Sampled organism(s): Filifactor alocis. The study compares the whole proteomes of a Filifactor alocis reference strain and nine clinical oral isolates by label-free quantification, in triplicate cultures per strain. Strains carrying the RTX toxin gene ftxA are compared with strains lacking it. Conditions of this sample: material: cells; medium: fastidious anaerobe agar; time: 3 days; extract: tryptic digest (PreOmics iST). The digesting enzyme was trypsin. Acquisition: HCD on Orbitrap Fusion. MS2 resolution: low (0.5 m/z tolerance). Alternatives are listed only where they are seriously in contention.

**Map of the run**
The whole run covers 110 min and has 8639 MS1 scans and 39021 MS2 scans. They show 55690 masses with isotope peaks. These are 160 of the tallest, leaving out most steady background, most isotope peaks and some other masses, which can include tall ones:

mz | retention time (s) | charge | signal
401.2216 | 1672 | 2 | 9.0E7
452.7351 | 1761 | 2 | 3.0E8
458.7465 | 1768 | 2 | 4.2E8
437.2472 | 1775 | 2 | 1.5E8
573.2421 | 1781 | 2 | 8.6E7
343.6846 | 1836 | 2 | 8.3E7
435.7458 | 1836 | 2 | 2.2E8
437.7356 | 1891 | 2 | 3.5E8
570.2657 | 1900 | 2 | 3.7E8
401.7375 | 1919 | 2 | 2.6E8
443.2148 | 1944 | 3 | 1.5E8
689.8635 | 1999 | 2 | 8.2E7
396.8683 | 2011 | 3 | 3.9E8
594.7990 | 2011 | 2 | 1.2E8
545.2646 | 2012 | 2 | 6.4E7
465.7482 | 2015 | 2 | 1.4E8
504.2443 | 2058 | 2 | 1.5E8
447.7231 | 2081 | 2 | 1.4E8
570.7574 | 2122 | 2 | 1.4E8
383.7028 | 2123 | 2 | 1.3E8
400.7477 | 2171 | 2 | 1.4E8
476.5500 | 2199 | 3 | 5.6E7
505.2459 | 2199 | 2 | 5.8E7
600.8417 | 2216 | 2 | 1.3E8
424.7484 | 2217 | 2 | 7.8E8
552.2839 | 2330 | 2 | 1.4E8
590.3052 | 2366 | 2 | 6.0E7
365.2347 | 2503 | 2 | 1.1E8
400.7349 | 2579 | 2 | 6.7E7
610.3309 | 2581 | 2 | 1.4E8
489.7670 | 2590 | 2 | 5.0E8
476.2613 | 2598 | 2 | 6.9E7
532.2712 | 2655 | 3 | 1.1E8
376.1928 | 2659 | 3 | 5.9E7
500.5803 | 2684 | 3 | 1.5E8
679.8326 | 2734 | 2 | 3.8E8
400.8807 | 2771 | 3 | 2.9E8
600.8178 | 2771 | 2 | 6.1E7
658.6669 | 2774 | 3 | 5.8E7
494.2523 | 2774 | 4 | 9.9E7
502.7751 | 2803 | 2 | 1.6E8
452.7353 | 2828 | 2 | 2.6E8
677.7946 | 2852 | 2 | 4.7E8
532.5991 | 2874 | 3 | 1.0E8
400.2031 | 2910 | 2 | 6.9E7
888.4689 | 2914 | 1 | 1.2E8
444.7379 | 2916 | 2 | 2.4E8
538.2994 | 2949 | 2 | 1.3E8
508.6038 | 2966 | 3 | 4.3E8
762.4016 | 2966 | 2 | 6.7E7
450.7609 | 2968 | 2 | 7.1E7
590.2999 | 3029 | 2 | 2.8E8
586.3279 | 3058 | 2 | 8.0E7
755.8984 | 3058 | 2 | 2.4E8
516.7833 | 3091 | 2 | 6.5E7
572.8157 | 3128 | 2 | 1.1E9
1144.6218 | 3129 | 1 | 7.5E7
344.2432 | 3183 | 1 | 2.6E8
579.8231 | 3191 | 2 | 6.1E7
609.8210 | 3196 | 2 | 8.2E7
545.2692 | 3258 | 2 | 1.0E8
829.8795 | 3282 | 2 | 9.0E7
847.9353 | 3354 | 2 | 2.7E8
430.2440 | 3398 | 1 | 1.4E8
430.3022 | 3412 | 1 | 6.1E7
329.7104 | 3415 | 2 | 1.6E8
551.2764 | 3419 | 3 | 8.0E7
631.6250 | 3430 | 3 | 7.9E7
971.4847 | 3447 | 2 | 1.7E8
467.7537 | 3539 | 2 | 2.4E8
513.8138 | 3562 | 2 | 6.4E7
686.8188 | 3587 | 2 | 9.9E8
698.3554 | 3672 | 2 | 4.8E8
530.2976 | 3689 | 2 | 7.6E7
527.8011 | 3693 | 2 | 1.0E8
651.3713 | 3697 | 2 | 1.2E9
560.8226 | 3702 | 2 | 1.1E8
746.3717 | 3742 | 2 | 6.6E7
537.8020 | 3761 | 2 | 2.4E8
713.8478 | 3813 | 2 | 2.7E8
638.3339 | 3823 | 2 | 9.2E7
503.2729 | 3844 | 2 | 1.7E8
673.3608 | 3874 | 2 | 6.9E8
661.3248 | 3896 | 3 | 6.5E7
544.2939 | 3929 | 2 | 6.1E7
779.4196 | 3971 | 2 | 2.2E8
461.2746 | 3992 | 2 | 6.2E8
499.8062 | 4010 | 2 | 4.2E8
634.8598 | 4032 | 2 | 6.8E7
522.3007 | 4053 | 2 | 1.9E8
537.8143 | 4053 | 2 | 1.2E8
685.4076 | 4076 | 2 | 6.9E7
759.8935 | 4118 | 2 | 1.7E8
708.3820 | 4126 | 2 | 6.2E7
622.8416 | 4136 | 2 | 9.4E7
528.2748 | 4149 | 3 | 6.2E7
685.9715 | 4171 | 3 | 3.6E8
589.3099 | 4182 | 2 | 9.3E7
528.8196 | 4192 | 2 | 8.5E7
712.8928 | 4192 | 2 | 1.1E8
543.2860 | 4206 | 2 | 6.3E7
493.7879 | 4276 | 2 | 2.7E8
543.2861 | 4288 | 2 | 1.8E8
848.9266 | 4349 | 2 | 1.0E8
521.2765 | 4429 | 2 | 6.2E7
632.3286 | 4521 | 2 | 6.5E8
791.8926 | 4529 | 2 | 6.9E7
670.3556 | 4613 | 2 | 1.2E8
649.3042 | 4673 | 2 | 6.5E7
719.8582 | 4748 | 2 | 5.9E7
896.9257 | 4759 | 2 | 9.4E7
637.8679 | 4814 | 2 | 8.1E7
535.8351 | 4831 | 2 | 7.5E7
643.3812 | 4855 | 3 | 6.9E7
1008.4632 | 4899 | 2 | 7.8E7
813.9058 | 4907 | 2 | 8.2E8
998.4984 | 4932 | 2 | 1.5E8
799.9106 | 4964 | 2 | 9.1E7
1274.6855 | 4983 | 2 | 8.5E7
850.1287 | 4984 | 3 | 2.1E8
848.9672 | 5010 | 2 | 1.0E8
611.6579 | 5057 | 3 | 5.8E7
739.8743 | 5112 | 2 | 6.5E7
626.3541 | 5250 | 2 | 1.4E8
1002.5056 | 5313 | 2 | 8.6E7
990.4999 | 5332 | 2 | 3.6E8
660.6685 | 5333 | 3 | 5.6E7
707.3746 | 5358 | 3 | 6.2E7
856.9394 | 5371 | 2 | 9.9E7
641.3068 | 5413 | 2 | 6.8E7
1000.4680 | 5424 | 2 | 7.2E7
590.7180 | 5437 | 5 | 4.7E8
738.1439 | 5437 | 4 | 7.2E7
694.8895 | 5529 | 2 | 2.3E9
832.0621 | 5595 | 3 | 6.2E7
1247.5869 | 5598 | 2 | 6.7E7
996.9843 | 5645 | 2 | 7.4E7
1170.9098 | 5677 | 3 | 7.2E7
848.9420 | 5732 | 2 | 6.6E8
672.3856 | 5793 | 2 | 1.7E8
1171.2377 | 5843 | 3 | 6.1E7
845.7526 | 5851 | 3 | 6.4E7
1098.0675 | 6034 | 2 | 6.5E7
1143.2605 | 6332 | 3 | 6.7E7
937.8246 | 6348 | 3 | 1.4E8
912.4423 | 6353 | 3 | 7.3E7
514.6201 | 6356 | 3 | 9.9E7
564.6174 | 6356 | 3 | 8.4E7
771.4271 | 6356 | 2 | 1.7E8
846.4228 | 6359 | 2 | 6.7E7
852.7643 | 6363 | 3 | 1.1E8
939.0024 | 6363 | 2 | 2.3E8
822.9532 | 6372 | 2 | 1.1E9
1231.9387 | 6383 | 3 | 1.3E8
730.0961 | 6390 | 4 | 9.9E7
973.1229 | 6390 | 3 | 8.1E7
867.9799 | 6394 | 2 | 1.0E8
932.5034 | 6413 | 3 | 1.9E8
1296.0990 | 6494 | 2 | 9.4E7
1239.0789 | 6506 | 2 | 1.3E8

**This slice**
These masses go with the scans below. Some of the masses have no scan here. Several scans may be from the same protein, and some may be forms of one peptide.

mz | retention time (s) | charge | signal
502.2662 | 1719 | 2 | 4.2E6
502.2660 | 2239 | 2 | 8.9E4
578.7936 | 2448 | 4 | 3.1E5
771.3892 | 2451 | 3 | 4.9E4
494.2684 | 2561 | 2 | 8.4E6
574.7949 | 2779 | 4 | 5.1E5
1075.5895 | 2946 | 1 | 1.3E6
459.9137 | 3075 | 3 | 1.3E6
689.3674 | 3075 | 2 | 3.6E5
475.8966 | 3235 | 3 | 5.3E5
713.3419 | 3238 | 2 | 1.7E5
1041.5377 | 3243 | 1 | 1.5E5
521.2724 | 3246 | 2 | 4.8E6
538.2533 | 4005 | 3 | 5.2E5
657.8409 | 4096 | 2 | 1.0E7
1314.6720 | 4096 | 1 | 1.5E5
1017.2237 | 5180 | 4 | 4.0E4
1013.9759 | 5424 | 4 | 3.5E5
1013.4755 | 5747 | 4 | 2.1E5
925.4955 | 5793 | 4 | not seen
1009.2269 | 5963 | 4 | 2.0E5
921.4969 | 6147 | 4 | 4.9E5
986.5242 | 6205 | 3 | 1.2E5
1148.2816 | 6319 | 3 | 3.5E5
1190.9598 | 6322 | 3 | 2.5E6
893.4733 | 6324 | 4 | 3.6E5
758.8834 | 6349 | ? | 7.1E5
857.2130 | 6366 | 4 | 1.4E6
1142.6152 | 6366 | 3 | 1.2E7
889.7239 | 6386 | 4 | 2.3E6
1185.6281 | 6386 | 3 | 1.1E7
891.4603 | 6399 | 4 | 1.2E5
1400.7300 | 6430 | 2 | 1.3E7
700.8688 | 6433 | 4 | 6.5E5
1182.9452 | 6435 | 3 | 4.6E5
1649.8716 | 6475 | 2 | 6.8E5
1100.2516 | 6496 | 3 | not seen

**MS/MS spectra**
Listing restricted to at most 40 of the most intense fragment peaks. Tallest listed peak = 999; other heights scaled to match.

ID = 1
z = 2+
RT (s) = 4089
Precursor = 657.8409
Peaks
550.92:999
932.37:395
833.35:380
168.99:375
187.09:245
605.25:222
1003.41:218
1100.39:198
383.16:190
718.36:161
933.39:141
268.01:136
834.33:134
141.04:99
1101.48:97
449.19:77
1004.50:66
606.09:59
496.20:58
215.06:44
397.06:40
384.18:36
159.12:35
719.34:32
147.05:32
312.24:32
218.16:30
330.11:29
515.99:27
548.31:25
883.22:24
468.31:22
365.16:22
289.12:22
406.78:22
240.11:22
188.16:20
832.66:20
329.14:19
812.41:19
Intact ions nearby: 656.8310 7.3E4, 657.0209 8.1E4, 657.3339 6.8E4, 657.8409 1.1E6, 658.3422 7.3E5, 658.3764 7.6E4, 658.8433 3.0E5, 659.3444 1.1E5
Leading candidate: DVPAVDLGVC[+57.0215]AAK, very high, 99%
Peak labels:
147.05  y1
187.09  a2
215.06  b2
218.16  y2
289.12  y3
312.24  b3
365.16  b4-H2O
383.16  b4
384.18  b4 iso1
449.19  y4
548.31  y5
550.92  y11(2+)
605.25  y6
606.09  y6 iso1
718.36  y7
719.34  y7 iso1
833.35  y8
834.33  y8 iso1
932.37  y9
933.39  y9 iso1
1003.41  y10
1004.50  y10 iso1
1100.39  y11
1101.48  y11 iso1

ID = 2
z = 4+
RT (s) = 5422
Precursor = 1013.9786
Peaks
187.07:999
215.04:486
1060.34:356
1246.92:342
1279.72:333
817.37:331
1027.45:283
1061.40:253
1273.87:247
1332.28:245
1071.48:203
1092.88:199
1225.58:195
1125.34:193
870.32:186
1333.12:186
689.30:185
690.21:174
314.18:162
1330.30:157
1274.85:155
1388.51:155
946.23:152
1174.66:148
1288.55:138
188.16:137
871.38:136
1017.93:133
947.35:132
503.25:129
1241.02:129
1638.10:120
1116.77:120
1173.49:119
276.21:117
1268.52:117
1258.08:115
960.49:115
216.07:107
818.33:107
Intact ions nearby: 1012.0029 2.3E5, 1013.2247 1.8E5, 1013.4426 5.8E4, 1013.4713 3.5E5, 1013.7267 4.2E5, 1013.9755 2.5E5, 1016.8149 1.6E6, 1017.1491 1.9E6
Leading candidate: TIVDTM[+15.9949]VNDGLTDAFNHYHMGITAENINEQWNITR at M+3, low, 60% or TIVDTMVNDGLTDAFNHYHM[+15.9949]GITAENINEQWNITR at M+3, very low, 15% or TIVDTM[+15.9949]VNDGLTDAFNHYHMGITAEN[+0.9840]INEQWNITR at M+2, very low, 5% or another sequence or form, very low, 20%
Peak labels for the first candidate:
187.07  a2
215.04  b2
276.21  y2
314.18  b3
503.25  y4
689.30  y5
817.37  y6
818.33  y6 iso1
1060.34  y8
1061.40  y8 iso1
1125.34  y29(3+)
1173.49  y9
1279.72  y33(3+)
1330.30  y22(2+)
1638.10  y28(2+)

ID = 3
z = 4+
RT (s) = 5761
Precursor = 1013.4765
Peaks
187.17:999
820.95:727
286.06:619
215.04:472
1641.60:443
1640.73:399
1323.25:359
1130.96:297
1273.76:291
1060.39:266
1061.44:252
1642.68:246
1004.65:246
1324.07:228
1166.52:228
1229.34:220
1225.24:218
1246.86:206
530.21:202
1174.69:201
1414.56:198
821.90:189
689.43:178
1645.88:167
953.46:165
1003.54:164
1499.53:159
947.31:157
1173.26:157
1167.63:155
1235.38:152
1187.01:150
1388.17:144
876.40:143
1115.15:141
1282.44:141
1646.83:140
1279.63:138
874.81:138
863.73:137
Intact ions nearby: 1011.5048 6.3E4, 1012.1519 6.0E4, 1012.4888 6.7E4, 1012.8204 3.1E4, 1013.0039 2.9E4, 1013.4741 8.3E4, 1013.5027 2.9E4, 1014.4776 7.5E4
Leading candidate: TIVDTMVNDGLTDAFNHYHM[+15.9949]GITAENINEQWNITR at M+1, moderate, 80% or TIVDTM[+15.9949]VNDGLTDAFNHYHMGITAENINEQWNITR at M+1, very low, 5% or another sequence or form, very low, 15%
Positional isomers that this scan does not fully resolve.
Peak labels for the first candidate:
187.17  a2
215.04  b2
286.06  a3
530.21  b5
689.43  y5
953.46  y16(2+)
1004.65  b18(2+)
1060.39  y8
1229.34  y20(2+)
1279.63  y33(3+)
1282.44  b23(2+)
1645.88  y28(2+)

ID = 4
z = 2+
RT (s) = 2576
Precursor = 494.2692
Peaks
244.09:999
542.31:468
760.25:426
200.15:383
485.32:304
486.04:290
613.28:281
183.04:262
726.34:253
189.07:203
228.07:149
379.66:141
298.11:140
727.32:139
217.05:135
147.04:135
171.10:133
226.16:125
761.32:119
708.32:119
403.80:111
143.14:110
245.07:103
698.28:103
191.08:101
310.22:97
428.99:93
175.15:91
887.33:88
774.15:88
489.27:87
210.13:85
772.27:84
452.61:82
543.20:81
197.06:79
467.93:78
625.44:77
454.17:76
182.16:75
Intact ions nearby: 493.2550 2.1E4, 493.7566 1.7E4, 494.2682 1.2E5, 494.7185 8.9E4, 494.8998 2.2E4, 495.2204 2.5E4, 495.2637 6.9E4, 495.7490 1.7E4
Leading candidate: QVSMGAGIPK, very high, 99%
Peak labels:
147.04  y1
200.15  a2
210.13  b2-H2O
226.16  y2-H2O
228.07  b2
244.09  y2
298.11  b3-NH3
542.31  y6
543.20  y6 iso1
613.28  b7-H2O
726.34  b8-H2O
760.25  y8
761.32  y8 iso1

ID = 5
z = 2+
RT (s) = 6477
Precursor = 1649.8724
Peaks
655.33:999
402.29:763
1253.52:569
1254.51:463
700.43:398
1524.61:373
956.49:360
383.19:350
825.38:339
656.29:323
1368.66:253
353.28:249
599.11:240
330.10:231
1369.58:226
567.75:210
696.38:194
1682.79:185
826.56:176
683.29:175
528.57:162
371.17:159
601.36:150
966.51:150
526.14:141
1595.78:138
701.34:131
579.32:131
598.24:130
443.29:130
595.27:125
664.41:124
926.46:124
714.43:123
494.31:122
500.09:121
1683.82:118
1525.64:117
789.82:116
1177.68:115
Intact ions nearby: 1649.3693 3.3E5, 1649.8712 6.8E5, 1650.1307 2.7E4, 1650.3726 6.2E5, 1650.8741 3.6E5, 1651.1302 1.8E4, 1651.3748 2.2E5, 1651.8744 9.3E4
Leading candidate: AEELGVTPLATIVSYASAGVDPSIMGIGPVPASK at M+1, high, 90%
Peak labels:
330.10  b3
402.29  y4
443.29  b4
500.09  b5
598.24  y6
599.11  b6
655.33  y7
656.29  y7 iso1
700.43  b7
701.34  b7 iso1
825.38  y9
826.56  y9 iso1
956.49  y10
1177.68  b12-H2O
1253.52  y13
1254.51  y13 iso1
1368.66  y14
1369.58  y14 iso1
1524.61  y16
1525.64  y16 iso1
1595.78  y17
1682.79  y18
1683.82  y18 iso1

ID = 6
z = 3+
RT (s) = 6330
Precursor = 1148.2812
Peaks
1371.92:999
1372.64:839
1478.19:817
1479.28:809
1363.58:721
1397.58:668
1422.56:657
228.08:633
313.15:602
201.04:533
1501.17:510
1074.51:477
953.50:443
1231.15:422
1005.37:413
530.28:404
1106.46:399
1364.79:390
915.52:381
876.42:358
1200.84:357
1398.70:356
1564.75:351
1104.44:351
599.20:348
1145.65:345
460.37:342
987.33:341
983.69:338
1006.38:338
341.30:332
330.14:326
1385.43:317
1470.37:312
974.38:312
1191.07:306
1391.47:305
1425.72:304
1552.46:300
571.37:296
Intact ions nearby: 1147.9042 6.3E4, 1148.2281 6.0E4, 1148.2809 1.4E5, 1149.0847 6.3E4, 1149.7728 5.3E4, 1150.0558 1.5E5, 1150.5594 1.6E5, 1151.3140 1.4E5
Leading candidate: AEELGVTPLATIVSYASAGVDPSIM[+15.9949]GIGPVPASKK at M+1, high, 90%
Peak labels:
201.04  b2
330.14  b3
530.28  y5
571.37  a6
599.20  b6
953.50  y10
1074.51  y22(2+)
1231.15  y25(2+)
1371.92  y28(2+)
1397.58  y14
1398.70  y14 iso1
1422.56  y29(2+)

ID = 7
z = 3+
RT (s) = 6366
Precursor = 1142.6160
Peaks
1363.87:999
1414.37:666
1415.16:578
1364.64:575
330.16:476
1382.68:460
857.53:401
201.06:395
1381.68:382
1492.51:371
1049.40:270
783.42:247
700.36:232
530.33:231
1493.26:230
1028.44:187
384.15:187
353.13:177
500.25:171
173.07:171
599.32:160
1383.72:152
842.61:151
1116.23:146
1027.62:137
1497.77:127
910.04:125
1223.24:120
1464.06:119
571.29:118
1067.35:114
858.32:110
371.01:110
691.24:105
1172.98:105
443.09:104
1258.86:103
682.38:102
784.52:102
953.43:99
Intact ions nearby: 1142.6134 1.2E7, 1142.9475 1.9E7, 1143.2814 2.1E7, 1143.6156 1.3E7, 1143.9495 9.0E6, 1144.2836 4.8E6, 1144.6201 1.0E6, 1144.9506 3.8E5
Leading candidate: AEELGVTPLATIVSYASAGVDPSIMGIGPVPASKK, high, 90%
Peak labels:
173.07  a2
201.06  b2
330.16  b3
443.09  b4
500.25  b5
530.33  y5
571.29  a6
599.32  b6
682.38  b7-H2O or y21(3+)
700.36  b7
783.42  y8
784.52  y8 iso1
953.43  y10 or a10
1116.23  y23(2+)
1172.98  y24(2+)
1223.24  y25(2+)
1258.86  y26(2+)
1363.87  y28(2+)
1381.68  b14 or y14
1414.37  y29(2+)
1464.06  y30(2+)
1492.51  y31(2+)
1497.77  b31(2+)

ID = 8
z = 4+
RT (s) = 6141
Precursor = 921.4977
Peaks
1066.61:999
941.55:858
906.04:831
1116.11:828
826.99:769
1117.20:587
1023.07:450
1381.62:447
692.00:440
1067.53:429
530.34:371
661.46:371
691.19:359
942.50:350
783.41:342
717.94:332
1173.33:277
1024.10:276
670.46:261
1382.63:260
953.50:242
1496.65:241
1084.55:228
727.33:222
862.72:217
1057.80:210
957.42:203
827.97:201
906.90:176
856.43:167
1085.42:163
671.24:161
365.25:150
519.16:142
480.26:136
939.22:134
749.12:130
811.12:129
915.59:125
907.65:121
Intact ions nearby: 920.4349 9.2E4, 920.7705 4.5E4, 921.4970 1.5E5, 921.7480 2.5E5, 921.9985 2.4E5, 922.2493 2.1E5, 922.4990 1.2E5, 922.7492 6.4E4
Against scan 7, this peptide measures about 257.14 Da heavier. The peaks in common include scan 7's y5, y8 and y23(2+). Shifted by that mass: scan 7's b6 to 856.43 (b8 here), b7 to 957.42 (b9 here).
Leading candidate: EKAEELGVTPLATIVSYASAGVDPSIMGIGPVPASKK, high, 90%
Peak labels:
530.34  y5
670.46  b13(2+)
727.33  b14(2+)
749.12  y15(2+)
783.41  y8
826.99  y17(2+)
856.43  b8
862.72  y18(2+)
906.04  y19(2+)
941.55  y20(2+)
953.50  y10
957.42  b9
1023.07  y21(2+)
1066.61  y22(2+)
1084.55  y11
1085.42  y11 iso1
1116.11  y23(2+)
1381.62  y14
1382.63  y14 iso1
1496.65  y15

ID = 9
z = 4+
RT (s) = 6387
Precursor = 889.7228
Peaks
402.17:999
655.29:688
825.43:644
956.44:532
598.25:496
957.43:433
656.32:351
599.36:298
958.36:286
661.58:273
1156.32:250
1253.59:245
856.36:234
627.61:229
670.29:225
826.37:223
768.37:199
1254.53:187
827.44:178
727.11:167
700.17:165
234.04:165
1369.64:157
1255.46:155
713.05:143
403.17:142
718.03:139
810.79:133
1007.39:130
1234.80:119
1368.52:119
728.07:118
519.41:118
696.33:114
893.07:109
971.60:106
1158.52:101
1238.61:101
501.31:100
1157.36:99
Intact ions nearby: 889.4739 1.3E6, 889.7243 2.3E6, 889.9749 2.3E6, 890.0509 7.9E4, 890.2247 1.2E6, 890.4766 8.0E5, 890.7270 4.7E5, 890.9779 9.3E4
Leading candidate: EKAEELGVTPLATIVSYASAGVDPSIMGIGPVPASK at M+1, high, 90%
Peak labels:
234.04  y2
402.17  y4
403.17  y4 iso1
501.31  y5
598.25  y6
655.29  y7
656.32  y7 iso1
670.29  b13(2+)
700.17  b6
727.11  b14(2+)
768.37  y8
825.43  y9
826.37  y9 iso1
856.36  b8
956.44  y10
971.60  b19-H2O(2+)
1234.80  b25-H2O(2+)
1238.61  b12
1253.59  y13
1254.53  y13 iso1
1368.52  y14

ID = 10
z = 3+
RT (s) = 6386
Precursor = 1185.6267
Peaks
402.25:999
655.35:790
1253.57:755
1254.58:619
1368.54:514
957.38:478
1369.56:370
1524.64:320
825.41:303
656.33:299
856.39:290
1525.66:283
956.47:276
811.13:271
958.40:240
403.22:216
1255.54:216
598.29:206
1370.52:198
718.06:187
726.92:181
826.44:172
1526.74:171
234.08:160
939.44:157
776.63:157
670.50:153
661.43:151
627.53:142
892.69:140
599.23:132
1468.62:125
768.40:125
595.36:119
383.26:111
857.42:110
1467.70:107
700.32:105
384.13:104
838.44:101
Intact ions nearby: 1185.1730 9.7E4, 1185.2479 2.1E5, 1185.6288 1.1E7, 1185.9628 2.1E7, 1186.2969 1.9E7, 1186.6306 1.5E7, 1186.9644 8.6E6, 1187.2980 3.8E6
Relative to scan 8, the neutral mass is about 128.10 Da lighter. Recurring here: that scan's b8, b9, b13(2+) and b14(2+). Shifted by that mass: that scan's y5 to 402.25 (y4 here), y8 to 655.35 (y7 here), y10 to 825.41 (y9 here), y11 to 956.47 (y10 here), y14 to 1253.57 (y13 here).
Leading candidate: EKAEELGVTPLATIVSYASAGVDPSIMGIGPVPASK, high, 90%
Peak labels:
234.08  y2
402.25  y4
403.22  y4 iso1
598.29  y6
627.53  y13(2+)
655.35  y7
656.33  y7 iso1
670.50  b13(2+)
700.32  b6
726.92  b14(2+)
768.40  y8
776.63  b15(2+)
825.41  y9
826.44  y9 iso1
838.44  b8-H2O
856.39  b8
857.42  b8 iso1
939.44  b9-H2O or y10-NH3
956.47  y10
957.38  b9
958.40  b9 iso1
1253.57  y13
1254.58  y13 iso1
1368.54  y14
1369.56  y14 iso1
1467.70  y15
1524.64  y16
1525.66  y16 iso1

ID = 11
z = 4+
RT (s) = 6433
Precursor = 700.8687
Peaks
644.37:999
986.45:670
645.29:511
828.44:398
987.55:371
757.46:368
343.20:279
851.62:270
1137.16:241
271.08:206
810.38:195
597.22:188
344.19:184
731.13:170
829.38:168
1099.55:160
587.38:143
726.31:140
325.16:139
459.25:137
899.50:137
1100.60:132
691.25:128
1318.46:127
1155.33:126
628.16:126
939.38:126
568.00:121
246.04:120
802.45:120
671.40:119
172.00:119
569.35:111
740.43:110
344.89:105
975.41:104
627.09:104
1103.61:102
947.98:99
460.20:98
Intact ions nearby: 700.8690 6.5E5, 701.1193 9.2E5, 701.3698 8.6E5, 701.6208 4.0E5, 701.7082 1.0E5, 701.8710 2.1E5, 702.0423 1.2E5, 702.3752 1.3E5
Leading candidate: AGITPEQIEESYIGNVLSAALGQNVAR, very high, 99%
Peak labels:
246.04  y2
325.16  b4-H2O
343.20  b4
459.25  y4
569.35  b6 or y5-H2O
587.38  y5
644.37  y6
645.29  y6 iso1
740.43  y7-NH3
757.46  y7
810.38  b8
828.44  y8
829.38  y8 iso1
851.62  b16(2+)
899.50  y9
939.38  b9
986.45  y10
987.55  y10 iso1
1099.55  y11
1100.60  y11 iso1
1155.33  b11
1318.46  b12

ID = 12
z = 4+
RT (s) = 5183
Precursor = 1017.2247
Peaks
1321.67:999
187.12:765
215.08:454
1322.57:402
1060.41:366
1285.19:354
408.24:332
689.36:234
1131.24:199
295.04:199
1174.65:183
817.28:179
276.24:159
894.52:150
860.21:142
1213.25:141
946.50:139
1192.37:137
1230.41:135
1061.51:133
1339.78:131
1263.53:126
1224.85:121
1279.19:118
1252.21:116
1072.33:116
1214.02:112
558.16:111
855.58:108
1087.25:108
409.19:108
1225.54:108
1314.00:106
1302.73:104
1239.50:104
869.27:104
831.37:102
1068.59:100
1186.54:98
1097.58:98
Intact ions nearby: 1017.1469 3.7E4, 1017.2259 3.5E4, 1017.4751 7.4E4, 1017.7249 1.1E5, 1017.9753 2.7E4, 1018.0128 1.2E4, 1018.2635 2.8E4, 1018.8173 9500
Leading candidate: TIVDTM[+15.9949]VNDGLTDAFNHYHM[+15.9949]GITAENINEQWNITR, high, 90%
Peak labels:
187.12  a2
215.08  b2
276.24  y2
689.36  y5
817.28  y6
946.50  y7
1060.41  y8
1061.51  y8 iso1
1097.58  y28(3+)
1213.25  y31(3+)
1239.50  b22(2+)
1302.73  y21(2+)

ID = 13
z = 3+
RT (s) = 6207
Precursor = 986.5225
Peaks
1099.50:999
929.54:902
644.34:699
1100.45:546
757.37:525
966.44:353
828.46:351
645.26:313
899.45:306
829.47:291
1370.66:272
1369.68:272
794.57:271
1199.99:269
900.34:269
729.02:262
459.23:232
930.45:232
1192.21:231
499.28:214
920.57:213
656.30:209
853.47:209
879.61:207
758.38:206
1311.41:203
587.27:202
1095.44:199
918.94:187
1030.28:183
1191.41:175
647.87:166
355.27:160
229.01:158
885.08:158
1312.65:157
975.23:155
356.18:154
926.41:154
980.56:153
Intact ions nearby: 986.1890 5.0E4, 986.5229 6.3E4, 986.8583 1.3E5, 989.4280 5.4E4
Leading candidate: RAGITPEQIEESYIGNVLSAALGQNVAR at M+1, very high, 99%
Peak labels:
229.01  y2-NH3
459.23  y4
499.28  b5
587.27  y5
644.34  y6
645.26  y6 iso1
656.30  b12(2+)
757.37  y7
758.38  y7 iso1
794.57  b14(2+)
828.46  y8
853.47  b8
899.45  y9
920.57  b17-H2O(2+)
929.54  b17(2+)
966.44  b9
1095.44  b10
1099.50  y11
1100.45  y11 iso1
1312.65  y13
1369.68  y14
1370.66  y14 iso1

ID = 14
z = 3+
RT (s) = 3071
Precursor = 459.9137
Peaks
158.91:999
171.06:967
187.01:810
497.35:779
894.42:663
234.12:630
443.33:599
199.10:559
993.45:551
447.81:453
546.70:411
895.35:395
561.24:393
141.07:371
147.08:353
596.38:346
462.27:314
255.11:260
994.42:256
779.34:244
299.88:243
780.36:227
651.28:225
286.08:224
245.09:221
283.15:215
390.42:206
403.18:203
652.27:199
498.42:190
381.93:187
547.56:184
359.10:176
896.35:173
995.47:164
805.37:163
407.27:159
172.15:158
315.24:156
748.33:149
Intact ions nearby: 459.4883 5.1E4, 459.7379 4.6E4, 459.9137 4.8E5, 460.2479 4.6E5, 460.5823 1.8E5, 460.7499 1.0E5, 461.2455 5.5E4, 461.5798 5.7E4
Leading candidate: GEVVVDKDEFIK, very high, 99%
Peak labels:
147.08  y1
158.91  a2
187.01  b2
286.08  b3
390.42  y6(2+)
407.27  y3
447.81  y7(2+)
497.35  y8(2+)
546.70  y9(2+)
596.38  y10(2+)
651.28  y5
779.34  y6
894.42  y7
895.35  y7 iso1
993.45  y8
994.42  y8 iso1

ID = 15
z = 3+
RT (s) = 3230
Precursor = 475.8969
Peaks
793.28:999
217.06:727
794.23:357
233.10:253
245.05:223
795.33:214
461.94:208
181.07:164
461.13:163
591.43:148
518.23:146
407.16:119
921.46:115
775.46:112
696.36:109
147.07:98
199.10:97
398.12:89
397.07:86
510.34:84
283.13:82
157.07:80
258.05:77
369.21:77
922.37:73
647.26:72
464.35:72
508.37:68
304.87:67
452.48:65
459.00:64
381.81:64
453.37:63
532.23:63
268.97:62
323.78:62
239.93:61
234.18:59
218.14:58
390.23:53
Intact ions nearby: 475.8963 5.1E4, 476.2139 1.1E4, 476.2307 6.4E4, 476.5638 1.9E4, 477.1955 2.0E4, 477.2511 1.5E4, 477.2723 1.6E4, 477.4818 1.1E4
Leading candidate: DEFIKPGMTMEK, very high, 99%
Peak labels:
147.07  y1
217.06  a2
245.05  b2
258.05  y2-H2O
390.23  y3-NH3
397.07  y7(2+)
407.16  y3
461.13  y8(2+)
510.34  b9(2+)
518.23  y9(2+)
591.43  y10(2+)
696.36  y6
793.28  y7
794.23  y7 iso1
921.46  y8
922.37  y8 iso1

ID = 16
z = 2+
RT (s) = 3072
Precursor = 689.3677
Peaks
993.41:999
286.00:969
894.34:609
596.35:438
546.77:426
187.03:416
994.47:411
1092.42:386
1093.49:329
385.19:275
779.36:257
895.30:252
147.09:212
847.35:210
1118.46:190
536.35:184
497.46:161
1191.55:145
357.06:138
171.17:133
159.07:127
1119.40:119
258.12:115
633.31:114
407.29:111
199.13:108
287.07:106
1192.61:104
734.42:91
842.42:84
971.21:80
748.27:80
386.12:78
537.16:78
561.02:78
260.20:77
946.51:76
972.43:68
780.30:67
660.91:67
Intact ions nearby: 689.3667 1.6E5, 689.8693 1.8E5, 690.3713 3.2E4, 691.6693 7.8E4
Same neutral mass as scan 14, in a different charge state and at about the same time. The peaks in common include that scan's y1, y3, y6, y7, y8, y8(2+), y9(2+) and y10(2+).
Leading candidate: GEVVVDKDEFIK, very high, 99%
Peak labels:
147.09  y1
159.07  a2
187.03  b2
258.12  a3
260.20  y2
286.00  b3
357.06  a4
385.19  b4
386.12  b4 iso1
407.29  y3
497.46  y8(2+)
536.35  y4
537.16  y4 iso1
546.77  y9(2+)
596.35  y10(2+)
633.31  y5-H2O
660.91  y11(2+)
779.36  y6
780.30  y6 iso1
842.42  b8
894.34  y7
895.30  y7 iso1
993.41  y8
994.47  y8 iso1
1092.42  y9
1093.49  y9 iso1
1118.46  b10
1119.40  b10 iso1
1191.55  y10
1192.61  y10 iso1

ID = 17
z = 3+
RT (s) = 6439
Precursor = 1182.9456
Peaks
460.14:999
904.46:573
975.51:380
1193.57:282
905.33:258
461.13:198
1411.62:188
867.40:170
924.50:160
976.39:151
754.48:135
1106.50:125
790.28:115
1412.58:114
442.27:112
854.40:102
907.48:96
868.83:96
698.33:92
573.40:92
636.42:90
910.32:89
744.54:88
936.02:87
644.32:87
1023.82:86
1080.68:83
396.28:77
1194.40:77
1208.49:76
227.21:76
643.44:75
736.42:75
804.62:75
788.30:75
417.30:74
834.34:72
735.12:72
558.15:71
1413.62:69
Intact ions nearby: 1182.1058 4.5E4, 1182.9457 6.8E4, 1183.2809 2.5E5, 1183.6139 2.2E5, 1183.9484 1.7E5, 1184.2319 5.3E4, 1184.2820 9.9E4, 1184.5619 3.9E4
Leading candidate: AVSLAAQLIGVGDADIILAGGTESMSMAPYAIPTSR, high, 90%
Peak labels:
442.27  b5
460.14  y4
461.13  y4 iso1
573.40  y5
644.32  y6
736.42  b8-H2O
754.48  b8
790.28  y7-NH3
804.62  b17(2+)
867.40  b9
904.46  y8
905.33  y8 iso1
907.48  b10-NH3
924.50  b10
975.51  y9
976.39  y9 iso1
1080.68  b12
1106.50  y10
1193.57  y11
1194.40  y11 iso1
1411.62  y13
1412.58  y13 iso1

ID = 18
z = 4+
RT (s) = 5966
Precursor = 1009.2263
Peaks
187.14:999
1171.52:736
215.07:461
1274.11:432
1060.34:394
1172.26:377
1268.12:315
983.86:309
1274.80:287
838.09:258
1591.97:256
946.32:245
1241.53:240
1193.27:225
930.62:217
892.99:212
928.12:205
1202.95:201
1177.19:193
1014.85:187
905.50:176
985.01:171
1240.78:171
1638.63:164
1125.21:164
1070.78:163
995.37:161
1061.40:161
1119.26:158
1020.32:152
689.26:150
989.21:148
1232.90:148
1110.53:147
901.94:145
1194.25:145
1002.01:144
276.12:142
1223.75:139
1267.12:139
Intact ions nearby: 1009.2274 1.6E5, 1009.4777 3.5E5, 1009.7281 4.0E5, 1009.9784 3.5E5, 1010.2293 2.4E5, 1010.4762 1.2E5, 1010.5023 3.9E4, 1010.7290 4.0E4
Against scan 12, this peptide measures about 31.99 Da lighter. The peaks in common include that scan's b2, y2, y5, y7 and y8. Shifted by that mass, divided by the ion's charge: scan 12's b22(2+) to 1223.75.
Leading candidate: TIVDTMVNDGLTDAFNHYHMGITAENINEQWNITR, high, 90%
Peak labels:
187.14  a2
215.07  b2
276.12  y2
689.26  y5
946.32  y7
989.21  b9
995.37  b18-H2O(2+)
1060.34  y8
1061.40  y8 iso1
1125.21  y29(3+)
1223.75  b22(2+)
1240.78  y32(3+)
1274.11  b23(2+) or y33(3+)

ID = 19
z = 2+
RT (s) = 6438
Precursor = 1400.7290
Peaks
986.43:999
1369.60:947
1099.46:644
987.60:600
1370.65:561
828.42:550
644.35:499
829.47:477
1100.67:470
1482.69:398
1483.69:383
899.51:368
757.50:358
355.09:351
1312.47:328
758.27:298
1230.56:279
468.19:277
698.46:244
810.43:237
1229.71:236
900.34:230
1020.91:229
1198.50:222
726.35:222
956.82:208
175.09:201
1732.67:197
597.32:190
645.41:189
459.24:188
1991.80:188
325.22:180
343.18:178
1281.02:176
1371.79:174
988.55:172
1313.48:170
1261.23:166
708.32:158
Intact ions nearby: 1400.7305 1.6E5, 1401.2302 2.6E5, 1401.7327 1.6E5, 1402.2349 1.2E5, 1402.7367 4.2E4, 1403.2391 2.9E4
Same neutral mass as scan 11, at another charge and at about the same time. Recurring here: that scan's b8, y4, y6, y7, y8, y9, y10 and y11.
Leading candidate: AGITPEQIEESYIGNVLSAALGQNVAR, very high, 99%
Peak labels:
175.09  y1
325.22  b4-H2O
343.18  b4
459.24  y4
644.35  y6
645.41  y6 iso1
757.50  y7
810.43  b8
828.42  y8
899.51  y9
900.34  y9 iso1
986.43  y10
987.60  y10 iso1
1099.46  y11
1198.50  y12
1229.71  y23(2+)
1312.47  y13
1313.48  y13 iso1
1369.60  y14
1370.65  y14 iso1
1482.69  y15
1483.69  y15 iso1
1732.67  y17

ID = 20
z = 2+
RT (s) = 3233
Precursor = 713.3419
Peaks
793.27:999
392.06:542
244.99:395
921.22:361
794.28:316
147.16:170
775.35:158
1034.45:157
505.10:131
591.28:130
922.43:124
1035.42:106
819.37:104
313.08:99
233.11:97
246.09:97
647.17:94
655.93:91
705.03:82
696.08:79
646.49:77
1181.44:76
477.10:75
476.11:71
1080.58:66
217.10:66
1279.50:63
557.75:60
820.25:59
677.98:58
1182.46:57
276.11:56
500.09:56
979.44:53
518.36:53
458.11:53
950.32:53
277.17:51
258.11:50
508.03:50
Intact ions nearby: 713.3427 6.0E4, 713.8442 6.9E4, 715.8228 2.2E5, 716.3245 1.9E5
The same neutral mass as scan 15, in a different charge state and at about the same time. The peaks in common include that scan's b2, y1, y6, y7, y8 and y10(2+).
Leading candidate: DEFIKPGMTMEK, very high, 99%
Peak labels:
147.16  y1
217.10  a2
244.99  b2
258.11  y2-H2O
276.11  y2
392.06  b3
477.10  a4
505.10  b4
508.03  y4
591.28  y10(2+)
655.93  y11(2+)
696.08  y6
705.03  parent-NH3(2+)
775.35  y7-H2O
793.27  y7
794.28  y7 iso1
921.22  y8
1034.45  y9
1035.42  y9 iso1
1181.44  y10
1182.46  y10 iso1
1279.50  b11

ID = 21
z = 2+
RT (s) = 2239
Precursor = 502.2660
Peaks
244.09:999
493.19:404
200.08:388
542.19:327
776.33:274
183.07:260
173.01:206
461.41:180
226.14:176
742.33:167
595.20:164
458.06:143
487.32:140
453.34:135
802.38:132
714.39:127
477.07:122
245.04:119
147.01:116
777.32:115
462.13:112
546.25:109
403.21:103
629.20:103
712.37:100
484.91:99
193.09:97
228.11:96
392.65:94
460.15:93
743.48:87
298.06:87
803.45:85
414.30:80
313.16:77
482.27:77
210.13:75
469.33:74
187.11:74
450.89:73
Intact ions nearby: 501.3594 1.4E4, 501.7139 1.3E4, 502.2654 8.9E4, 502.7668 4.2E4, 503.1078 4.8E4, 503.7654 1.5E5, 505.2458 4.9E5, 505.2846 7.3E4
Against scan 4, this peptide measures about 15.99 Da heavier. Recurring here: scan 4's b2, y1, y2 and y6. Shifted by that mass: that scan's y8 to 776.33.
Leading candidate: QVSM[+15.9949]GAGIPK, very high, 99%
Peak labels:
147.01  y1
200.08  a2
210.13  b2-H2O
226.14  y2-H2O
228.11  b2
244.09  y2
298.06  b3-NH3
414.30  y4
462.13  b4
493.19  parent-H2O(2+)
542.19  y6
629.20  b7-H2O
742.33  b8-H2O
743.48  b8-H2O iso1
776.33  y8
777.32  y8 iso1

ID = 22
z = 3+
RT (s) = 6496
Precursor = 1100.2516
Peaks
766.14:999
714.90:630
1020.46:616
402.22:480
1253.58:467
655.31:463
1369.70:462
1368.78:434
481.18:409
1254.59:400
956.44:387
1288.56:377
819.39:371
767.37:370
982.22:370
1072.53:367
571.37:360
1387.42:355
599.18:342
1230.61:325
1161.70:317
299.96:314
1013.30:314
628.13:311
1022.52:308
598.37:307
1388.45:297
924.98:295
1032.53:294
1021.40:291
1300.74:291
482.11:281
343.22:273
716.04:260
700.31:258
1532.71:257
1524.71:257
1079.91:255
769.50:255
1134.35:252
Leading candidate: AEELGVTPLATIVSYASAGVDPSIMGIGPVPASK at M+1, high, 90%
Peak labels:
402.22  y4
598.37  y6
599.18  b6
655.31  y7
700.31  b7
956.44  y10
1253.58  y13
1254.59  y13 iso1
1368.78  y14
1369.70  y14 iso1
1524.71  y16
1532.71  b32(2+)

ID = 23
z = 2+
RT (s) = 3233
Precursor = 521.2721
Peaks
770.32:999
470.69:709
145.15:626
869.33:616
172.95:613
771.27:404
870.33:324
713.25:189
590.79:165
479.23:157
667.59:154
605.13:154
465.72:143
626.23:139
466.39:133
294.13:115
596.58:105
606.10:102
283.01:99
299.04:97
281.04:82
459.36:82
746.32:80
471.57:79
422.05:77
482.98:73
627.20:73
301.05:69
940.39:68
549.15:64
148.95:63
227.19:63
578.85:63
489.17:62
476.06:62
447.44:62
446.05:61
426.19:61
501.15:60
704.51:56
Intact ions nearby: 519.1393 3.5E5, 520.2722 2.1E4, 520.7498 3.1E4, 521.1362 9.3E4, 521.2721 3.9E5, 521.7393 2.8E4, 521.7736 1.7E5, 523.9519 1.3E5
Leading candidate: TAVGSFGGAFK, very high, 99%
Peak labels:
145.15  a2
172.95  b2
294.13  y2
301.05  a4
422.05  y4
426.19  y9-H2O(2+)
470.69  y10(2+)
479.23  y5
626.23  y6
627.20  y6 iso1
713.25  y7
770.32  y8
771.27  y8 iso1
869.33  y9
870.33  y9 iso1
940.39  y10

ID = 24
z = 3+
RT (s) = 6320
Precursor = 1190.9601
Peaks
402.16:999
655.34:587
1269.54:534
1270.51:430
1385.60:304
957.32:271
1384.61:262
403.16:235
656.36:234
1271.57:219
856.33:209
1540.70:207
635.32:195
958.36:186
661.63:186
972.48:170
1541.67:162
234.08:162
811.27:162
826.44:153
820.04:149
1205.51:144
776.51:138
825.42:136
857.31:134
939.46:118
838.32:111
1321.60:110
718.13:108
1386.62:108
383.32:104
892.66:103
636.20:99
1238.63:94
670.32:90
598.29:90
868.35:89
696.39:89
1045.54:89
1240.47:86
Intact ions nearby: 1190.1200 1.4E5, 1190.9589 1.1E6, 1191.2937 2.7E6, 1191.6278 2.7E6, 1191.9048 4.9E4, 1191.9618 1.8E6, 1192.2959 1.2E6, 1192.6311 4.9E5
Relative to scan 10, this peptide measures about 16.00 Da heavier. Shared peaks include that scan's b9, b13(2+), b15(2+), y2, y4, y6, y7 and y9. Moved by the same mass, divided by the ion's charge: that scan's y10 to 972.48, y13 to 1269.54, y13(2+) to 635.32, y14 to 1384.61, y16 to 1540.70.
Leading candidate: EKAEELGVTPLATIVSYASAGVDPSIM[+15.9949]GIGPVPASK, high, 90%
Peak labels:
234.08  y2
402.16  y4
403.16  y4 iso1
598.29  y6
635.32  y13(2+)
655.34  y7
656.36  y7 iso1
670.32  b13(2+)
776.51  b15(2+)
820.04  b16(2+)
825.42  y9
838.32  b8-H2O
856.33  b8
857.31  b8 iso1
939.46  b9-H2O
957.32  b9
958.36  b9 iso1
972.48  y10
1238.63  b12
1269.54  y13
1270.51  y13 iso1
1321.60  b13-H2O
1384.61  y14
1540.70  y16
1541.67  y16 iso1

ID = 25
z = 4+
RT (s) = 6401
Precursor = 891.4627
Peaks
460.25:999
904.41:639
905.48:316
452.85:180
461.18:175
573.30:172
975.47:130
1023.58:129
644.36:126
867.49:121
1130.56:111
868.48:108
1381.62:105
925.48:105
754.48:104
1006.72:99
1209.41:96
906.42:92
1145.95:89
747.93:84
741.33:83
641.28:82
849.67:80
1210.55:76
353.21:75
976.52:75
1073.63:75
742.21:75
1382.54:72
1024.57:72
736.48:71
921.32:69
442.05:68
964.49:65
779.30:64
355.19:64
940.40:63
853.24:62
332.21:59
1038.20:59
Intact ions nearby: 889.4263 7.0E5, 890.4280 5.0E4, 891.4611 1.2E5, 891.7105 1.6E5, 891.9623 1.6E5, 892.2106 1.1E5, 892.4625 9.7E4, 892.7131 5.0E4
Relative to scan 17, this peptide measures about 16.01 Da heavier. Recurring here: that scan's b8, b9, y4, y5, y6, y8 and y9. Moved by the same mass: scan 17's y11 to 1209.41.
Leading candidate: AVSLAAQLIGVGDADIILAGGTESMSM[+15.9949]APYAIPTSR, low, 50% or AVSLAAQLIGVGDADIILAGGTESM[+15.9949]SMAPYAIPTSR, very low, 35%
Positional isomers that this scan does not fully resolve.
Peak labels for the first candidate:
353.21  b4-H2O
452.85  y8(2+)
460.25  y4
461.18  y4 iso1
573.30  y5
641.28  b7
644.36  y6
736.48  b8-H2O
747.93  b16(2+)
754.48  b8
779.30  y14(2+)
867.49  b9
904.41  y8
905.48  y8 iso1
925.48  b20(2+)
975.47  y9
976.52  y9 iso1
1023.58  b11
1024.57  b11 iso1
1209.41  y11
1210.55  y11 iso1
1381.62  b15
1382.54  b15 iso1

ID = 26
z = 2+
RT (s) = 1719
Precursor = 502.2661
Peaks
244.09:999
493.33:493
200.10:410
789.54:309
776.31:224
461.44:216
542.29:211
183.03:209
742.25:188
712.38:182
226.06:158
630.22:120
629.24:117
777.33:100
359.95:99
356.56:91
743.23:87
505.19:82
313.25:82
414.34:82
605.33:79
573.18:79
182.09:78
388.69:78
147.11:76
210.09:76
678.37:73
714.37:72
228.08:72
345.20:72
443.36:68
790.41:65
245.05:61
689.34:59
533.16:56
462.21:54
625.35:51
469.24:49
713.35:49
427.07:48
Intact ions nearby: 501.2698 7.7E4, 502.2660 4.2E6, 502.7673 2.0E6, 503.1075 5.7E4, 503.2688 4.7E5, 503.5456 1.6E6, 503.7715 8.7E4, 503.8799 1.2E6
The same precursor as scan 21, but 9 min earlier. The peaks in common include scan 21's b2, b4, y1, y2, y4, y6 and y8.
Leading candidate: QVSM[+15.9949]GAGIPK, very high, 99%
Peak labels:
147.11  y1
200.10  a2
210.09  b2-H2O
226.06  y2-H2O
228.08  b2
244.09  y2
345.20  y7(2+)
388.69  y8(2+)
414.34  y4
462.21  b4
493.33  parent-H2O(2+)
542.29  y6
573.18  b6-NH3
629.24  b7-H2O
630.22  b7-NH3
689.34  y7
742.25  b8-H2O
743.23  b8-H2O iso1
776.31  y8
777.33  y8 iso1

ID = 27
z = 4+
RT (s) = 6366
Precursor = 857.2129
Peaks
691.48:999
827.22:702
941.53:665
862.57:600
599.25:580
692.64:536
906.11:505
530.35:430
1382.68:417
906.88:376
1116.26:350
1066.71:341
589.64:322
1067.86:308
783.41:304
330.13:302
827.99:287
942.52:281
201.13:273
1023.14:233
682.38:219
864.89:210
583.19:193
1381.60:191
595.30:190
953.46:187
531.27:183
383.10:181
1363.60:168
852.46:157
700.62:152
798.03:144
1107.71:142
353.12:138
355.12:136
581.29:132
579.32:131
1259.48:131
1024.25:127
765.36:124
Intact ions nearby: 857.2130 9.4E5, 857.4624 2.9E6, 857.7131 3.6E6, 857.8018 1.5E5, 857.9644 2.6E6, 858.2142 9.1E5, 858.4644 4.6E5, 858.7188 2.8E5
The same neutral mass as scan 7, at another charge and at about the same time. The peaks in common include that scan's b2, b3, b6, y5, y8 and y23(2+).
Leading candidate: AEELGVTPLATIVSYASAGVDPSIMGIGPVPASKK, high, 90%
Peak labels:
201.13  b2
330.13  b3
530.35  y5
531.27  y5 iso1
581.29  b6-H2O
599.25  b6
691.48  y14(2+) or b14(2+)
765.36  y8-H2O
783.41  y8
827.22  y17(2+)
862.57  y18(2+)
906.11  y19(2+)
941.53  y20(2+)
953.46  y10
1023.14  y21(2+) or b21(2+)
1066.71  y22(2+)
1116.26  y23(2+)
1381.60  y14 or b14

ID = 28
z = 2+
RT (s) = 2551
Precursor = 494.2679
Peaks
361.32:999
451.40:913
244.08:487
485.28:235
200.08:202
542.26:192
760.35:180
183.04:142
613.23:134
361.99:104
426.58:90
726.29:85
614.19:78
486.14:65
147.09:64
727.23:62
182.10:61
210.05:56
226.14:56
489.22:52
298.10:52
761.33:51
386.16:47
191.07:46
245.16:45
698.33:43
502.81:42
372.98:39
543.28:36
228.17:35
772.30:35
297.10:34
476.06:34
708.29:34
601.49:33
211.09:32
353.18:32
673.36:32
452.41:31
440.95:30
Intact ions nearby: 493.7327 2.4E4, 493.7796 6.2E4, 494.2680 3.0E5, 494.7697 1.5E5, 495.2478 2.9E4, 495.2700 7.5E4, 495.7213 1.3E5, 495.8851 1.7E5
The same precursor as scan 4 and at about the same time. The peaks in common include that scan's b2, y1, y2, y6 and y8.
Leading candidate: QVSMGAGIPK, very high, 99%
Peak labels:
147.09  y1
200.08  a2
210.05  b2-H2O
226.14  y2-H2O
228.17  b2
244.08  y2
297.10  b3-H2O
298.10  b3-NH3
485.28  y5
542.26  y6
543.28  y6 iso1
613.23  b7-H2O
673.36  y7
726.29  b8-H2O
760.35  y8
761.33  y8 iso1

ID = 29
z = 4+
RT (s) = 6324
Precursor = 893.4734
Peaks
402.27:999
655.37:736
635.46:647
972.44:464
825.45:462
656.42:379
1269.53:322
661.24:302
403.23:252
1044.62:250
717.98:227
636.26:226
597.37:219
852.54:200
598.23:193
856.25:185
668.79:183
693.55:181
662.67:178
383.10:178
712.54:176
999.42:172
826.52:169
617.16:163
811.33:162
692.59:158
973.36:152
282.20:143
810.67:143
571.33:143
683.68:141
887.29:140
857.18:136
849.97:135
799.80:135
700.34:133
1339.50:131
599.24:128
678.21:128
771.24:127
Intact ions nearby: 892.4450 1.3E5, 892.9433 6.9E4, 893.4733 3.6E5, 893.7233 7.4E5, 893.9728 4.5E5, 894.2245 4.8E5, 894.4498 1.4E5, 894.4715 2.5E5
Same neutral mass as scan 24, in a different charge state and at about the same time. The peaks in common include scan 24's b8, y4, y7, y9, y10, y13 and y13(2+).
Leading candidate: EKAEELGVTPLATIVSYASAGVDPSIM[+15.9949]GIGPVPASK, high, 90%
Peak labels:
402.27  y4
403.23  y4 iso1
635.46  y13(2+)
655.37  y7
656.42  y7 iso1
700.34  b6
825.45  y9
826.52  y9 iso1
849.97  y18(2+)
856.25  b8
972.44  y10
973.36  y10 iso1
1044.62  b21(2+)
1269.53  y13
1339.50  b13

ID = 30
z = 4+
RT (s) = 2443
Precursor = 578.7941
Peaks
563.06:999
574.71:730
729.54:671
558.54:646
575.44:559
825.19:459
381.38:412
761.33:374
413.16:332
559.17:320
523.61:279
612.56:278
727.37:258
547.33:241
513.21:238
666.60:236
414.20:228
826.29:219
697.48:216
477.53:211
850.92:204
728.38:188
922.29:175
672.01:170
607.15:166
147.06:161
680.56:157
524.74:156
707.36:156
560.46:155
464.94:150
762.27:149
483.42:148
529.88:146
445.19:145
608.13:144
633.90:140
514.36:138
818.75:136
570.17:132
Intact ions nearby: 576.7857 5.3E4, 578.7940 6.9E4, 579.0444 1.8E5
Leading candidate: KGEVVVDKDEFIKPGM[+15.9949]TM[+15.9949]EK, very high, 99%
Peak labels:
147.06  y1
413.16  y7(2+)
513.21  b5
607.15  y10(2+)
633.90  y16(3+)
680.56  b12(2+)
727.37  b7
729.54  y12(2+)
825.19  y7
826.29  y7 iso1
850.92  y14(2+)

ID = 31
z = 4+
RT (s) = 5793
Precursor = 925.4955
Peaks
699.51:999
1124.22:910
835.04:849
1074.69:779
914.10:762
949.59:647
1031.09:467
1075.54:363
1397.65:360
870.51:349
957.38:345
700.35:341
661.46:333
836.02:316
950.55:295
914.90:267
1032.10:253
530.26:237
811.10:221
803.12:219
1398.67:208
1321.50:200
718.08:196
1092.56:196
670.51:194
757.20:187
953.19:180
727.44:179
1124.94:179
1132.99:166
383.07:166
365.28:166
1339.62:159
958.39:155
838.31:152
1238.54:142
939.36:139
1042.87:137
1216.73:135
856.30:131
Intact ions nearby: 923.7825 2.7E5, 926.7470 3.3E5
Compared with scan 8, the neutral mass is about 15.99 Da heavier. Recurring here: that scan's b8, b9, b13(2+) and y5. Moved by the same mass, divided by the ion's charge: that scan's y14 to 1397.65, y17(2+) to 835.04, y18(2+) to 870.51, y19(2+) to 914.10, y20(2+) to 949.59.
Leading candidate: EKAEELGVTPLATIVSYASAGVDPSIM[+15.9949]GIGPVPASKK, high, 90%
Peak labels:
530.26  y5
670.51  b13(2+)
699.51  y14(2+)
757.20  b7
835.04  y17(2+)
838.31  b8-H2O
856.30  b8
870.51  y18(2+)
914.10  y19(2+)
939.36  b9-H2O
949.59  y20(2+)
957.38  b9
958.39  b9 iso1
1031.09  y21(2+)
1074.69  y22(2+)
1124.22  y23(2+)
1238.54  b12
1321.50  b13-H2O
1339.62  b13
1397.65  y14
1398.67  y14 iso1

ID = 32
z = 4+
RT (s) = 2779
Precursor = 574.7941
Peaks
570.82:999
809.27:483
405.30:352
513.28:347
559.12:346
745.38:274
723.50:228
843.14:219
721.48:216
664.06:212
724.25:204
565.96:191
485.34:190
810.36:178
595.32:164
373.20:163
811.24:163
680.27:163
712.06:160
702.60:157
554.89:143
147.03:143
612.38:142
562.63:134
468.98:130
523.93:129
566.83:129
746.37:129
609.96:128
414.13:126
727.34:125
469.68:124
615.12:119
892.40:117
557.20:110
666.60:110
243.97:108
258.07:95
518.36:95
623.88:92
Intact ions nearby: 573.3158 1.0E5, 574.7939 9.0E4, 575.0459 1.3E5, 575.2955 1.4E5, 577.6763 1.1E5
Relative to scan 30, the neutral mass is about 16.00 Da lighter. The peaks in common include that scan's b5, b7, b12(2+) and y1. Shifted by that mass, divided by the ion's charge: scan 30's y7 to 809.27, y7(2+) to 405.30, y12(2+) to 721.48, y14(2+) to 843.14.
Leading candidate: KGEVVVDKDEFIKPGMTM[+15.9949]EK, moderate, 70% or KGEVVVDKDEFIKPGM[+15.9949]TMEK, very low, 25%
Positional isomers that this scan does not fully resolve.
Peak labels for the first candidate:
147.03  y1
258.07  y2-H2O
405.30  y7(2+)
414.13  b4
513.28  b5
595.32  b6-NH3 or y15(3+)
612.38  b6
623.88  b11(2+)
664.06  y11(2+)
680.27  b12(2+)
721.48  y12(2+)
723.50  y19(3+)
727.34  b7
809.27  y7
810.36  y7 iso1
843.14  y14(2+)
892.40  y15(2+)

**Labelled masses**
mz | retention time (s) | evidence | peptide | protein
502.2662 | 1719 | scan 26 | QVSM[+15.9949]GAGIPK | Acetyl-CoA acetyltransferase (D6GPX2)
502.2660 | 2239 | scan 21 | QVSM[+15.9949]GAGIPK | Acetyl-CoA acetyltransferase (D6GPX2)
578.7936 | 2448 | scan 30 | KGEVVVDKDEFIKPGM[+15.9949]TM[+15.9949]EK | Acetyl-CoA acetyltransferase (D6GPX2)
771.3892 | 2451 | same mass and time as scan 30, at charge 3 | KGEVVVDKDEFIKPGM[+15.9949]TM[+15.9949]EK | Acetyl-CoA acetyltransferase (D6GPX2)
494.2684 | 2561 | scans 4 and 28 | QVSMGAGIPK | Acetyl-CoA acetyltransferase (D6GPX2)
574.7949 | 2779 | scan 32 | KGEVVVDKDEFIKPGMTM[+15.9949]EK (site uncertain) | Acetyl-CoA acetyltransferase (D6GPX2)
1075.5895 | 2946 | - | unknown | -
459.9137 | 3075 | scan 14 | GEVVVDKDEFIK | Acetyl-CoA acetyltransferase (D6GPX2)
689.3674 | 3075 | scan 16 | GEVVVDKDEFIK | Acetyl-CoA acetyltransferase (D6GPX2)
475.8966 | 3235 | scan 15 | DEFIKPGMTMEK | Acetyl-CoA acetyltransferase (D6GPX2)
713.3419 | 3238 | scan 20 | DEFIKPGMTMEK | Acetyl-CoA acetyltransferase (D6GPX2)
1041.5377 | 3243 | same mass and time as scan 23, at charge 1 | TAVGSFGGAFK | Acetyl-CoA acetyltransferase (D6GPX2)
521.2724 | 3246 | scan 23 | TAVGSFGGAFK | Acetyl-CoA acetyltransferase (D6GPX2)
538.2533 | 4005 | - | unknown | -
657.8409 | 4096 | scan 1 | DVPAVDLGVC[+57.0215]AAK | Acetyl-CoA acetyltransferase (D6GPX2)
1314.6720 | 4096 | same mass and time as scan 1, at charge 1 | DVPAVDLGVC[+57.0215]AAK | Acetyl-CoA acetyltransferase (D6GPX2)
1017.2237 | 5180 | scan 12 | TIVDTM[+15.9949]VNDGLTDAFNHYHM[+15.9949]GITAENINEQWNITR | Acetyl-CoA acetyltransferase (D6GPX2)
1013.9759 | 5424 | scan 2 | TIVDTM[+15.9949]VNDGLTDAFNHYHMGITAENINEQWNITR at M+3 (uncertain) | Acetyl-CoA acetyltransferase (D6GPX2), if the peptide is right
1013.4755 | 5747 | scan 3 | TIVDTMVNDGLTDAFNHYHM[+15.9949]GITAENINEQWNITR at M+1 (site uncertain) | Acetyl-CoA acetyltransferase (D6GPX2)
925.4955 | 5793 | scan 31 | EKAEELGVTPLATIVSYASAGVDPSIM[+15.9949]GIGPVPASKK | Acetyl-CoA acetyltransferase (D6GPX2)
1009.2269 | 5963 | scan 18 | TIVDTMVNDGLTDAFNHYHMGITAENINEQWNITR | Acetyl-CoA acetyltransferase (D6GPX2)
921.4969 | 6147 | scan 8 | EKAEELGVTPLATIVSYASAGVDPSIMGIGPVPASKK | Acetyl-CoA acetyltransferase (D6GPX2)
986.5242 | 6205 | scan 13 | RAGITPEQIEESYIGNVLSAALGQNVAR at M+1 | Acetyl-CoA acetyltransferase (D6GPX2)
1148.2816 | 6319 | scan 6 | AEELGVTPLATIVSYASAGVDPSIM[+15.9949]GIGPVPASKK at M+1 | Acetyl-CoA acetyltransferase (D6GPX2)
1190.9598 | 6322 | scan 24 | EKAEELGVTPLATIVSYASAGVDPSIM[+15.9949]GIGPVPASK | Acetyl-CoA acetyltransferase (D6GPX2)
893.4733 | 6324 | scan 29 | EKAEELGVTPLATIVSYASAGVDPSIM[+15.9949]GIGPVPASK | Acetyl-CoA acetyltransferase (D6GPX2)
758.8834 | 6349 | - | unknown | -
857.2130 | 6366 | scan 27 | AEELGVTPLATIVSYASAGVDPSIMGIGPVPASKK | Acetyl-CoA acetyltransferase (D6GPX2)
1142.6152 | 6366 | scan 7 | AEELGVTPLATIVSYASAGVDPSIMGIGPVPASKK | Acetyl-CoA acetyltransferase (D6GPX2)
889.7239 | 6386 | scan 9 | EKAEELGVTPLATIVSYASAGVDPSIMGIGPVPASK at M+1 | Acetyl-CoA acetyltransferase (D6GPX2)
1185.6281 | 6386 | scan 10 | EKAEELGVTPLATIVSYASAGVDPSIMGIGPVPASK | Acetyl-CoA acetyltransferase (D6GPX2)
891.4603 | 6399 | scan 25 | AVSLAAQLIGVGDADIILAGGTESMSM[+15.9949]APYAIPTSR (site uncertain) | Acetyl-CoA acetyltransferase (D6GPX2)
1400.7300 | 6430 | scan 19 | AGITPEQIEESYIGNVLSAALGQNVAR | Acetyl-CoA acetyltransferase (D6GPX2)
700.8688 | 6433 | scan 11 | AGITPEQIEESYIGNVLSAALGQNVAR | Acetyl-CoA acetyltransferase (D6GPX2)
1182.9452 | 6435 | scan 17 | AVSLAAQLIGVGDADIILAGGTESMSMAPYAIPTSR | Acetyl-CoA acetyltransferase (D6GPX2)
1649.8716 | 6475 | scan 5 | AEELGVTPLATIVSYASAGVDPSIMGIGPVPASK at M+1 | Acetyl-CoA acetyltransferase (D6GPX2)
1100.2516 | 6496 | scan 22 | AEELGVTPLATIVSYASAGVDPSIMGIGPVPASK at M+1 | Acetyl-CoA acetyltransferase (D6GPX2)

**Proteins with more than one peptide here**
- Scans 1, 3, 4, 5, 6, 7, 8, 9, 10, 11, 12, 13, 14, 15, 16, 17, 18, 19, 20, 21, 22, 23, 24, 25, 26, 27, 28, 29, 30, 31 and 32: 14 peptides of Acetyl-CoA acetyltransferase (HMPREF0389_00745, D6GPX2). These scans cover residues 12-35, 40-77, 94-129, 138-172, 208-227 and 262-298 of its 391 residues. Scan 2 may belong here too.